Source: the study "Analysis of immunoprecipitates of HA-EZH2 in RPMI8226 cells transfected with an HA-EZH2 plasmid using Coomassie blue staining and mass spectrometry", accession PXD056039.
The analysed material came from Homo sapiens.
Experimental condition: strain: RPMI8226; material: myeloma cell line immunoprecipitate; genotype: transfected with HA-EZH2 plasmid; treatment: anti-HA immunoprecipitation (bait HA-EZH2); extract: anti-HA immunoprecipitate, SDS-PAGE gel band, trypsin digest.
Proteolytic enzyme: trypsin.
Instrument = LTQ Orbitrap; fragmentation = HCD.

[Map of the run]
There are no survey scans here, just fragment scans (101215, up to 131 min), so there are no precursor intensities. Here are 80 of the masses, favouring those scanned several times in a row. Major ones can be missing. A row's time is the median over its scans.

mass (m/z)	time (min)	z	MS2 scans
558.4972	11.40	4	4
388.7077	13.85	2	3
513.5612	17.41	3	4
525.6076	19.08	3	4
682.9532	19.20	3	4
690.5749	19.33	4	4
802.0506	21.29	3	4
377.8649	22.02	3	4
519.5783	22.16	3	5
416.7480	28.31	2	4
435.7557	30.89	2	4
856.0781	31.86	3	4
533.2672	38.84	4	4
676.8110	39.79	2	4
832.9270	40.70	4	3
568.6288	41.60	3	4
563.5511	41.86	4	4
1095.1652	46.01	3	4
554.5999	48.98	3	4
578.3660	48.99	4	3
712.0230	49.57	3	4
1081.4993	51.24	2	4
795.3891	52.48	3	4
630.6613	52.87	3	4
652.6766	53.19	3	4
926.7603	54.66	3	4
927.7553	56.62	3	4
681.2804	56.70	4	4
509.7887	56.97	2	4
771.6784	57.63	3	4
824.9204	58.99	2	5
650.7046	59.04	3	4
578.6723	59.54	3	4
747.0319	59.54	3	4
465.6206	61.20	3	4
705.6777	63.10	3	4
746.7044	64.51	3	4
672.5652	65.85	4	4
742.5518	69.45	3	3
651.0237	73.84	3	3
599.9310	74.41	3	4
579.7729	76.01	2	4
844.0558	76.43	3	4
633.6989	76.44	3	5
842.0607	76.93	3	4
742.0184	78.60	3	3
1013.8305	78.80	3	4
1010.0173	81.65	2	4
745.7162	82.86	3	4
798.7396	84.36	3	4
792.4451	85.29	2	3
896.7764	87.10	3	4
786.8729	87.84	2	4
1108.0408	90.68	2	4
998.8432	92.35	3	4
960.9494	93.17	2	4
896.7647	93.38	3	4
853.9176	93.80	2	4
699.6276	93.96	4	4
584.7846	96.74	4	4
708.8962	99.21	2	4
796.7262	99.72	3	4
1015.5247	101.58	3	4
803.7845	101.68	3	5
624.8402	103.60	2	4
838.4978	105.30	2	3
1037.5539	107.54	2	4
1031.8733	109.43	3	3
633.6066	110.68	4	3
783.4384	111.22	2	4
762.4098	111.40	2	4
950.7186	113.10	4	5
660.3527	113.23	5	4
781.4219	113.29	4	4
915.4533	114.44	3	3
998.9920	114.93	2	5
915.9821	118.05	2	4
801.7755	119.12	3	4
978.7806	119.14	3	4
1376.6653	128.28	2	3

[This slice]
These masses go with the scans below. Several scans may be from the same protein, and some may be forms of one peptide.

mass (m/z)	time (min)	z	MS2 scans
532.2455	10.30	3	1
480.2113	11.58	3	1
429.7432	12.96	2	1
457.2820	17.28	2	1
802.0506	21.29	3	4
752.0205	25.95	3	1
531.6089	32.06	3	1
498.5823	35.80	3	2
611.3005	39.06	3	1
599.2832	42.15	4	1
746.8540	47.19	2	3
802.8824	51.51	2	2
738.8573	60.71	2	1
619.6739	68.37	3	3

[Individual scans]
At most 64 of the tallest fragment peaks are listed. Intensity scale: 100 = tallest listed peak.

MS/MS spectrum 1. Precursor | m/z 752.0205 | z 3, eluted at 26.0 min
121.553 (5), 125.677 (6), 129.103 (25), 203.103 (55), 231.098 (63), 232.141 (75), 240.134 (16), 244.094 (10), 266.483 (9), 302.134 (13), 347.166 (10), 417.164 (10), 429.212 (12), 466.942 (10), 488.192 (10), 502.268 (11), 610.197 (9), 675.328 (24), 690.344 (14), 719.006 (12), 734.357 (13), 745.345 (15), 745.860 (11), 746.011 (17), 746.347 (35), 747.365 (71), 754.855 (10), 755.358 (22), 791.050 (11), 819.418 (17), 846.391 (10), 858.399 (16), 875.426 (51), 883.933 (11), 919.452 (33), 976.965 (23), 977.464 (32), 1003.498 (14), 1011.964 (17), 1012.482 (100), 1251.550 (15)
Ions assigned:
m/z 203.10: a2
m/z 231.10: b2
m/z 232.14: y2
m/z 302.13: b3
m/z 347.17: y3
m/z 417.16: b4
m/z 429.21: y8-H2O(2+)
m/z 488.19: b5
m/z 502.27: y9(2+)
m/z 675.33: y18(3+)
m/z 690.34: y6
m/z 745.35: b7
m/z 746.01: p-H2O(3+)
m/z 746.35: p-NH3(3+)
m/z 747.37: y7
m/z 755.36: y13(2+)
m/z 819.42: y14(2+)
m/z 846.39: b8
m/z 858.40: y8-NH3
m/z 875.43: y8
m/z 883.93: y15(2+)
m/z 919.45: y16(2+)
m/z 976.97: y17(2+)
m/z 977.46: y17(2+) isotope
m/z 1003.50: y9
m/z 1011.96: b18(2+)
m/z 1012.48: y18(2+)
m/z 1251.55: b11
Rank 1: TEADAEKTFEEKQGTEIDGR 0.99
From: Nucleolin (NCL, P19338)

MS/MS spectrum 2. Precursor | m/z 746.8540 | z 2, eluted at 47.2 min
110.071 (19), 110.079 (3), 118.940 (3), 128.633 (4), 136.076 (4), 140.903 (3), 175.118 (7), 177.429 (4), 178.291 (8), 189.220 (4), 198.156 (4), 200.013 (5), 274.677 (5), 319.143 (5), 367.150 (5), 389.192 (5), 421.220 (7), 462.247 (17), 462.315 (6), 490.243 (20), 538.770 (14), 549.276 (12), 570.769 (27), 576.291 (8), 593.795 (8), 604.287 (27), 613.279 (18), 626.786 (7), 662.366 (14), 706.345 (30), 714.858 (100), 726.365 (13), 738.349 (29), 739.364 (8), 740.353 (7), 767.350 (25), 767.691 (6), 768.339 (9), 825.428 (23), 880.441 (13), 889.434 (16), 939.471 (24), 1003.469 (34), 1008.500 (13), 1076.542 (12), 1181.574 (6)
Ions assigned:
m/z 110.07: H immonium
m/z 136.08: Y immonium
m/z 175.12: y1
m/z 421.22: y3-CH4SO
m/z 462.25: a4
m/z 490.24: b4
m/z 538.77: y8-CH4SO(2+)
m/z 570.77: y8(2+)
m/z 576.29: a5
m/z 604.29: b5
m/z 613.28: y4
m/z 662.37: y5-CH4SO
m/z 714.86: p-CH4SO(2+)
m/z 726.37: y5
m/z 738.35: p-NH3(2+)
m/z 767.35: b6
m/z 825.43: y6-CH4SO
m/z 880.44: b7
m/z 889.43: y6
m/z 939.47: y7-CH4SO
m/z 1003.47: y7
m/z 1008.50: b8
Rank 1: [Gln->pyro-Glu]-QLQHNYIQM[Oxidation]YR 0.99
From: Leucine zipper putative tumor suppressor 2 (LZTS2, Q9BRK4)

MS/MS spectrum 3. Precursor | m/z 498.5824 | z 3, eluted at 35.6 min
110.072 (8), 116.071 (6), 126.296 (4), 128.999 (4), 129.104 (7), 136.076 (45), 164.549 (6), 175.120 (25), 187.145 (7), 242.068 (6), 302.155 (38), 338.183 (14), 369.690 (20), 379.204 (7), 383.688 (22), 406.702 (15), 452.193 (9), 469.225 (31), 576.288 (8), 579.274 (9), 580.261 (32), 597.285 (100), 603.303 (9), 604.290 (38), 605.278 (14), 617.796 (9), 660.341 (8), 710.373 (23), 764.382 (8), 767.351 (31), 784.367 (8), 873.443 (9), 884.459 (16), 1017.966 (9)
Ions assigned:
m/z 110.07: H immonium
m/z 136.08: Y immonium
m/z 175.12: y1
m/z 302.16: b5-H2O(2+)
m/z 338.18: y2
m/z 383.69: b6-H2O(2+)
m/z 452.19: y3-NH3
m/z 469.23: y3
m/z 579.27: y4-H2O
m/z 580.26: y4-NH3
m/z 597.29: y4
m/z 603.30: b5-H2O
m/z 604.29: b5-NH3
m/z 710.37: y5
m/z 767.35: b6-NH3
m/z 784.37: b6
m/z 873.44: y6
Rank 1: QLQHNYIQMYR 0.99
From: Leucine zipper putative tumor suppressor 2 (LZTS2, Q9BRK4)

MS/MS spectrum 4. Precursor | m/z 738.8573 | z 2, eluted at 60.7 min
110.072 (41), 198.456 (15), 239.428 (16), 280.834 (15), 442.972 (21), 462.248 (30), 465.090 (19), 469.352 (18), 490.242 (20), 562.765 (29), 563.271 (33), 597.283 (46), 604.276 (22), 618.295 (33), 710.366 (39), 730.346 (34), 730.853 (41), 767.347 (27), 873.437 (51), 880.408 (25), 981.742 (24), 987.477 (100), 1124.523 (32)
Against scan 2, the neutral mass is about 15.99 Da lighter. The peaks in common include scan 2's b4, b5 and b6. Moved by the same mass, divided by the ion's charge: that scan's y4 to 597.28, y5 to 710.37, y6 to 873.44, y7 to 987.48, y8(2+) to 562.77.
Ions assigned:
m/z 110.07: H immonium
m/z 462.25: a4
m/z 490.24: b4
m/z 562.77: y8(2+)
m/z 563.27: y8(2+) isotope
m/z 597.28: y4
m/z 604.28: b5
m/z 618.30: y9-NH3(2+)
m/z 710.37: y5
m/z 730.35: p-NH3(2+)
m/z 730.85: p-NH3(2+) isotope
m/z 767.35: b6
m/z 873.44: y6
m/z 987.48: y7
m/z 1124.52: y8
Rank 1: [Gln->pyro-Glu]-QLQHNYIQMYR 0.99
From: Leucine zipper putative tumor suppressor 2 (LZTS2, Q9BRK4)

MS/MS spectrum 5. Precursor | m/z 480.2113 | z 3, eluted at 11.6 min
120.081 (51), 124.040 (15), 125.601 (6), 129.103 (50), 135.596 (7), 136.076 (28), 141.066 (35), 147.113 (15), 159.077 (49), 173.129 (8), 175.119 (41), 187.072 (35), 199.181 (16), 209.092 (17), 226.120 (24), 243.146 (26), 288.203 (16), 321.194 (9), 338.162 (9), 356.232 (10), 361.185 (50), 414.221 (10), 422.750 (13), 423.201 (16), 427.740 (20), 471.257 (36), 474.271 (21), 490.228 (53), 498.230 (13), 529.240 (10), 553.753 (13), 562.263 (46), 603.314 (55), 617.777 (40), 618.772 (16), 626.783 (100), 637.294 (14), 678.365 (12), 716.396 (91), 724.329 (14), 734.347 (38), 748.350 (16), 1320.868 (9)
Ions assigned:
m/z 120.08: F immonium
m/z 159.08: a2
m/z 175.12: y1
m/z 187.07: b2
m/z 361.19: y3
m/z 490.23: y4
m/z 498.23: y8(2+)
m/z 529.24: internal EQRD
m/z 553.75: y9-NH3(2+)
m/z 562.26: y9(2+)
m/z 617.78: y10-H2O(2+)
m/z 626.78: y10(2+)
m/z 637.29: y5
m/z 724.33: y6
Rank 1: GEEQRDSFEGER 0.99
From: Leucine zipper putative tumor suppressor 2 (LZTS2, Q9BRK4)
Another precursor seems to contribute: NKLEGEIR/2 at m/z 479.77, with b2 243.15, y2 288.20, b3 356.23, y4 474.27, y5 603.31, y6 716.40

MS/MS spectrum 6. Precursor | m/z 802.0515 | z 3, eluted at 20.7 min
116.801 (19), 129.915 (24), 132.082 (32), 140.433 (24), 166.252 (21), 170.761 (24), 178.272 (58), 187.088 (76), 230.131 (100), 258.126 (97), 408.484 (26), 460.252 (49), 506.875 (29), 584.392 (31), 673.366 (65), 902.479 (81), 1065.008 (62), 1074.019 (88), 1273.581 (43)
Ions assigned: none made
Rank 1: no confident match

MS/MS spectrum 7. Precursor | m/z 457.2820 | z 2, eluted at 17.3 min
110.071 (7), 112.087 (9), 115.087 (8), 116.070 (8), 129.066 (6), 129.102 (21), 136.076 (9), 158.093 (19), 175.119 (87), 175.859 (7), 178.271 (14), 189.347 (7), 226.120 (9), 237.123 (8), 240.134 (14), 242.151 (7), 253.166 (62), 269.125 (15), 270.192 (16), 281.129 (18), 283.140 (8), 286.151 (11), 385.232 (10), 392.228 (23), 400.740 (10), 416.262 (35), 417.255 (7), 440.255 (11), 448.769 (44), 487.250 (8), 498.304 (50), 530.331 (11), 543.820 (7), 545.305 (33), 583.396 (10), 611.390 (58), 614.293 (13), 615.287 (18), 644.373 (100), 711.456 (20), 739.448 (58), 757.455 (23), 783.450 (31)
Ions assigned:
m/z 112.09: R-NH3 immonium
m/z 158.09: y1-NH3
m/z 175.12: y1
m/z 242.15: internal LQ
m/z 253.17: b2-NH3
m/z 270.19: b2
m/z 286.15: y2-NH3
m/z 392.23: y6-NH3(2+)
m/z 400.74: y6(2+)
m/z 416.26: y3
m/z 448.77: p-NH3(2+)
m/z 498.30: b4
m/z 545.31: y4
m/z 583.40: a5
m/z 611.39: b5
m/z 644.37: y5
m/z 711.46: a6
m/z 739.45: b6
m/z 783.45: y6-NH3
Rank 1: LRVELQR 0.99
From: Leucine zipper putative tumor suppressor 2 (LZTS2, Q9BRK4) (or a close relative)

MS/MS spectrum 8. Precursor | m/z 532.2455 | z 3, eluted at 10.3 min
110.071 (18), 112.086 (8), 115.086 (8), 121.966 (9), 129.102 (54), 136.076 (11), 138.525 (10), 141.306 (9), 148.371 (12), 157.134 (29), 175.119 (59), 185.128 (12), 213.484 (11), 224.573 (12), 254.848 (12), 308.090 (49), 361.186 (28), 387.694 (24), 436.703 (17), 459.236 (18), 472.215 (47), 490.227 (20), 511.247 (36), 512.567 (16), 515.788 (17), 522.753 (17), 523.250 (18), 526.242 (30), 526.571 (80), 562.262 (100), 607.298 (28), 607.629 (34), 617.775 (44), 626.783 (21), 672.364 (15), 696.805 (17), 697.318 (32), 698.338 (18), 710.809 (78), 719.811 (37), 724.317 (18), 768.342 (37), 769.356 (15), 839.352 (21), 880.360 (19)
Relative to scan 5, the neutral mass is about 156.10 Da heavier. Shared peaks include that scan's y1, y3, y4, y6, y9(2+) and y10(2+).
Ions assigned:
m/z 112.09: R-NH3 immonium
m/z 175.12: y1
m/z 361.19: y3
m/z 472.22: b4
m/z 490.23: y4
m/z 526.24: p-H2O(3+)
m/z 526.57: p-NH3(3+)
m/z 562.26: y9(2+)
m/z 617.78: b10(2+)
m/z 626.78: y10(2+)
m/z 710.81: b12(2+)
m/z 719.81: y12(2+)
m/z 724.32: y6
m/z 839.35: y7
Rank 1: RGEEQRDSFEGER 0.99
From: Leucine zipper putative tumor suppressor 2 (LZTS2, Q9BRK4)

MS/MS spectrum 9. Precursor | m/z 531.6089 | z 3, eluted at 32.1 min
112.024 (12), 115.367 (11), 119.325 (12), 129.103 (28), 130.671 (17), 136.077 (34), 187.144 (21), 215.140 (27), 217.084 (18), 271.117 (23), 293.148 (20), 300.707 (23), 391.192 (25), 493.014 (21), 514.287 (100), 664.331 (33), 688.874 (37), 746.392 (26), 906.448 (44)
Ions assigned:
m/z 217.08: b2
m/z 391.19: y3
m/z 664.33: y6
m/z 688.87: y13(2+)
m/z 746.39: y14(2+)
m/z 906.45: y8
Rank 1: TDGSVVKLESSVSER 0.90
From: Neurabin-1 (PPP1R9A, Q9ULJ8)

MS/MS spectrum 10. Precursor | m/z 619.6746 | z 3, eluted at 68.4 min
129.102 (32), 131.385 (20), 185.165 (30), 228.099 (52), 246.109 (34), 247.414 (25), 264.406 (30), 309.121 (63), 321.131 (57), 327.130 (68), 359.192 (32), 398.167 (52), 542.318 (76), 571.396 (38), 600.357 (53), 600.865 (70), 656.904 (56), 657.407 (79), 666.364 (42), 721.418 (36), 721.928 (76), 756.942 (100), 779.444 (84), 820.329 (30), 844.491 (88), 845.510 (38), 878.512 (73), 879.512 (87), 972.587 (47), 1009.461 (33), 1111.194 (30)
Ions assigned:
m/z 327.13: b3-H2O
m/z 398.17: b4-H2O
m/z 542.32: y10-NH3(2+)
m/z 571.40: y5
m/z 600.36: y11(2+)
m/z 656.90: y12(2+)
m/z 657.41: y12(2+) isotope
m/z 721.42: y13(2+)
m/z 756.94: y14(2+)
m/z 844.49: y8
m/z 972.59: y9
Rank 1: ESQAELVQKGSELVALR 0.90
From: Leucine zipper putative tumor suppressor 2 (LZTS2, Q9BRK4)
Another precursor seems to contribute: SSALVIQSYIR/2 at m/z 618.85, with b3 246.11, b4 359.19, y6 779.44, y7 878.51

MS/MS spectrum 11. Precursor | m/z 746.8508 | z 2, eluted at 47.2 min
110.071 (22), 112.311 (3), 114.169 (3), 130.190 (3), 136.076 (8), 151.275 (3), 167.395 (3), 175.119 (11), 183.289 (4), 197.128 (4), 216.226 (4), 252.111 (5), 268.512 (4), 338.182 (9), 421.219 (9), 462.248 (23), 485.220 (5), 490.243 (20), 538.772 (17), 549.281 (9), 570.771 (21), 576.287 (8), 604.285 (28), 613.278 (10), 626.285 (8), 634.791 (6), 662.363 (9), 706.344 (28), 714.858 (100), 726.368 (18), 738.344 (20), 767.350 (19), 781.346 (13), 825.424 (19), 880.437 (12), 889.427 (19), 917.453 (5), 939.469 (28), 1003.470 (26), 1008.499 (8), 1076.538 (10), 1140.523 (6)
The same precursor as scan 2 and at about the same time. Recurring here: that scan's b7, b8, y1, y4, y5, y6, y7 and y8(2+).
Ions assigned:
m/z 110.07: H immonium
m/z 136.08: Y immonium
m/z 175.12: y1
m/z 197.13: a2
m/z 252.11: internal HN
m/z 338.18: y2
m/z 421.22: y3-CH4SO
m/z 462.25: a4
m/z 485.22: y3
m/z 490.24: b4
m/z 538.77: y8-CH4SO(2+)
m/z 549.28: y4-CH4SO
m/z 570.77: y8(2+)
m/z 576.29: a5
m/z 604.29: b5
m/z 613.28: y4
m/z 626.29: y9-NH3(2+)
m/z 634.79: y9(2+)
m/z 662.36: y5-CH4SO
m/z 714.86: p-CH4SO(2+)
m/z 726.37: y5
m/z 738.34: p-NH3(2+)
m/z 767.35: b6
m/z 825.42: y6-CH4SO
m/z 880.44: b7
m/z 889.43: y6
m/z 939.47: y7-CH4SO
m/z 1003.47: y7
m/z 1008.50: b8
m/z 1076.54: y8-CH4SO
m/z 1140.52: y8
Rank 1: [Gln->pyro-Glu]-QLQHNYIQM[Oxidation]YR 0.99
From: Leucine zipper putative tumor suppressor 2 (LZTS2, Q9BRK4)

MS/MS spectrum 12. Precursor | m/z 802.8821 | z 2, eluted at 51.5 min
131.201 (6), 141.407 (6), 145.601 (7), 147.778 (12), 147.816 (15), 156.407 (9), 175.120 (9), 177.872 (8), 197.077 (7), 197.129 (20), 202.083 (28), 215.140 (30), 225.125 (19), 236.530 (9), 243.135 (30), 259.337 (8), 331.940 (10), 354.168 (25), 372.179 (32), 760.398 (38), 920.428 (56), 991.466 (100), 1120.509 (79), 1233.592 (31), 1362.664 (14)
Ions assigned:
m/z 175.12: y1
m/z 215.14: a2
m/z 225.13: b2-H2O
m/z 243.14: b2
m/z 354.17: b3-H2O
m/z 372.18: b3
m/z 760.40: y6
m/z 920.43: y7
m/z 991.47: y8
m/z 1120.51: y9
m/z 1233.59: y10
Rank 1: ELELEAC[Carbamidomethyl]SQELQR 0.99
From: Leucine zipper putative tumor suppressor 2 (LZTS2, Q9BRK4)

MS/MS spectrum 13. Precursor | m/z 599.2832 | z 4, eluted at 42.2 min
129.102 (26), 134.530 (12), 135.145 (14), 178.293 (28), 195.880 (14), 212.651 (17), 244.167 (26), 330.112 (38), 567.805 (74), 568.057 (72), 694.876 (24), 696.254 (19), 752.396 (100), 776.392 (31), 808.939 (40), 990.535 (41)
Ions assigned:
m/z 129.10: y1-H2O
m/z 244.17: y2
m/z 330.11: b3-H2O
m/z 694.88: y12(2+)
m/z 752.40: y13(2+)
m/z 776.39: y6
m/z 808.94: y14(2+)
m/z 990.54: y8
Rank 1: EAM[Oxidation]EDGEIDGNKVTLDW[Dioxidation]AKPK 0.35
From: Nucleolin (NCL, P19338), if the peptide is right

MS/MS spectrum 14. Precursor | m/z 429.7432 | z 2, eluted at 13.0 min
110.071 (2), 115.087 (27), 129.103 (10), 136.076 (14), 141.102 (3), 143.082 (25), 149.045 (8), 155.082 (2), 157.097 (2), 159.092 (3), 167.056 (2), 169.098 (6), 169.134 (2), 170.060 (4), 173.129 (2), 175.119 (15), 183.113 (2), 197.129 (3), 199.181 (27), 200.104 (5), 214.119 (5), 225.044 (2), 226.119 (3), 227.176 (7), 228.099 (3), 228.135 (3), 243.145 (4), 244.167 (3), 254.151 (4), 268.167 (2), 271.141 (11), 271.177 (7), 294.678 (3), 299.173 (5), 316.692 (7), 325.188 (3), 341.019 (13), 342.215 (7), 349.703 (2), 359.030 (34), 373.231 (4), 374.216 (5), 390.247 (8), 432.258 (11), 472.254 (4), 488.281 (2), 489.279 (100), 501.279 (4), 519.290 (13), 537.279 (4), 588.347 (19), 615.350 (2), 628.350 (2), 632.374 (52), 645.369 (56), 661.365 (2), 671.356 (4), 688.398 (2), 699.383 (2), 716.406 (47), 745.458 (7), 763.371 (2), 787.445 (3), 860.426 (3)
Ions assigned:
m/z 115.09: a2
m/z 129.10: internal GV-CO
m/z 143.08: b2
m/z 157.10: internal GV
m/z 175.12: y1
m/z 200.10: internal AAG
m/z 214.12: b3
m/z 228.14: internal AGV
m/z 243.15: a4
m/z 271.14: b4
m/z 271.18: y2-NH3
m/z 294.68: y6(2+)
m/z 299.17: internal AAGV
m/z 349.70: y8-H2O(2+)
m/z 432.26: y4
m/z 472.25: y5-NH3
m/z 489.28: y5
m/z 588.35: y6
m/z 645.37: y7
m/z 699.38: y8-NH3
m/z 716.41: y8
m/z 787.45: y9
Rank 1: AAAGVGGSLR 0.99
From: Leucine zipper putative tumor suppressor 2 (LZTS2, Q9BRK4)

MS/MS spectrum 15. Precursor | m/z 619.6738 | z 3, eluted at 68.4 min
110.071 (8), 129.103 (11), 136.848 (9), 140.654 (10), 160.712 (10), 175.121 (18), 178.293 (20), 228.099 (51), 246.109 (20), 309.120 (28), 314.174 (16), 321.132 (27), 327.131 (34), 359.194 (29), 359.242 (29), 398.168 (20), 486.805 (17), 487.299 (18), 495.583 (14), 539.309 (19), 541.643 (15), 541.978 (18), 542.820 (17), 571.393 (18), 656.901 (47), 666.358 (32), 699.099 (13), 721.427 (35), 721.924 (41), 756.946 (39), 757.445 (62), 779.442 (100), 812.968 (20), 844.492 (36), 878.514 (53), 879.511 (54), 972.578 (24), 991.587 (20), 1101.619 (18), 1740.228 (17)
Same precursor as scan 10 and at about the same time. Shared peaks include that scan's y5, y8, y9, y12(2+), y13(2+) and y14(2+).
Ions assigned:
m/z 175.12: y1
m/z 314.17: internal AEL
m/z 327.13: b3-H2O
m/z 359.24: y3
m/z 398.17: b4-H2O
m/z 486.81: y9(2+)
m/z 571.39: y5
m/z 656.90: y12(2+)
m/z 721.43: y13(2+)
m/z 721.92: y13(2+) isotope
m/z 756.95: y14(2+)
m/z 757.45: y14(2+) isotope
m/z 844.49: y8
m/z 972.58: y9
Rank 1: ESQAELVQKGSELVALR 0.99
From: Leucine zipper putative tumor suppressor 2 (LZTS2, Q9BRK4)
Another precursor seems to contribute: SSALVIQSYIR/2 at m/z 618.85, with b3 246.11, b4 359.19, y5 666.36, y6 779.44, y7 878.51

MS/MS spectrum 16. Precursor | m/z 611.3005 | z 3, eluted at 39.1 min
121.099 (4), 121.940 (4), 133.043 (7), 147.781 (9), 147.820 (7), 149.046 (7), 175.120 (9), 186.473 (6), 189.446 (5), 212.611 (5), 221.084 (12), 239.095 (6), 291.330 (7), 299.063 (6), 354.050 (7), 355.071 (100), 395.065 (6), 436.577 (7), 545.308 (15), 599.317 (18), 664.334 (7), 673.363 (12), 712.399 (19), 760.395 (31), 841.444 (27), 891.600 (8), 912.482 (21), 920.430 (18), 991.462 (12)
Relative to scan 12, this peptide measures about 227.13 Da heavier. The peaks in common include scan 12's y1, y6, y7 and y8. Shifted by that mass: scan 12's b3 to 599.32 (b5 here).
Ions assigned:
m/z 133.04: C(cam) immonium
m/z 175.12: y1
m/z 545.31: y4
m/z 599.32: b5
m/z 673.36: y5
m/z 712.40: b6
m/z 760.40: y6
m/z 841.44: b7
m/z 912.48: b8
m/z 920.43: y7
m/z 991.46: y8
Rank 1: ARELELEAC[Carbamidomethyl]SQELQR 0.90
From: Leucine zipper putative tumor suppressor 2 (LZTS2, Q9BRK4)

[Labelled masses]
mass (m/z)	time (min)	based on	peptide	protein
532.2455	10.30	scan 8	RGEEQRDSFEGER	LZTS2
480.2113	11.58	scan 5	GEEQRDSFEGER	LZTS2
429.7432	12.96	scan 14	AAAGVGGSLR	LZTS2
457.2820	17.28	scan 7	LRVELQR	LZTS2 (or a close relative)
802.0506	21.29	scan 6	unassigned	-
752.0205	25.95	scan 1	TEADAEKTFEEKQGTEIDGR	NCL
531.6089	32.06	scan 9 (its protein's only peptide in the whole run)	TDGSVVKLESSVSER	PPP1R9A (rests on one peptide)
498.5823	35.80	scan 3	QLQHNYIQMYR	LZTS2
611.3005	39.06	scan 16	ARELELEAC[Carbamidomethyl]SQELQR	LZTS2
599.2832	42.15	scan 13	EAM[Oxidation]EDGEIDGNKVTLDW[Dioxidation]AKPK (only a guess)	NCL, if the peptide is right
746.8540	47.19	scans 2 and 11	[Gln->pyro-Glu]-QLQHNYIQM[Oxidation]YR	LZTS2
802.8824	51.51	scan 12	ELELEAC[Carbamidomethyl]SQELQR	LZTS2
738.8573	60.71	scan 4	[Gln->pyro-Glu]-QLQHNYIQMYR	LZTS2
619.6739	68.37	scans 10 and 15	ESQAELVQKGSELVALR	LZTS2

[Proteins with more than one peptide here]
- Scans 2, 3, 4, 5, 7, 8, 10, 11, 12, 14, 15 and 16: 8 peptides of Leucine zipper putative tumor suppressor 2 (LZTS2, Q9BRK4). These scans cover residues 459-475, 501-515, 563-572, 578-584, 588-600 and 616-626 of its 669 residues. 1 of the peptides could also come from a close relative.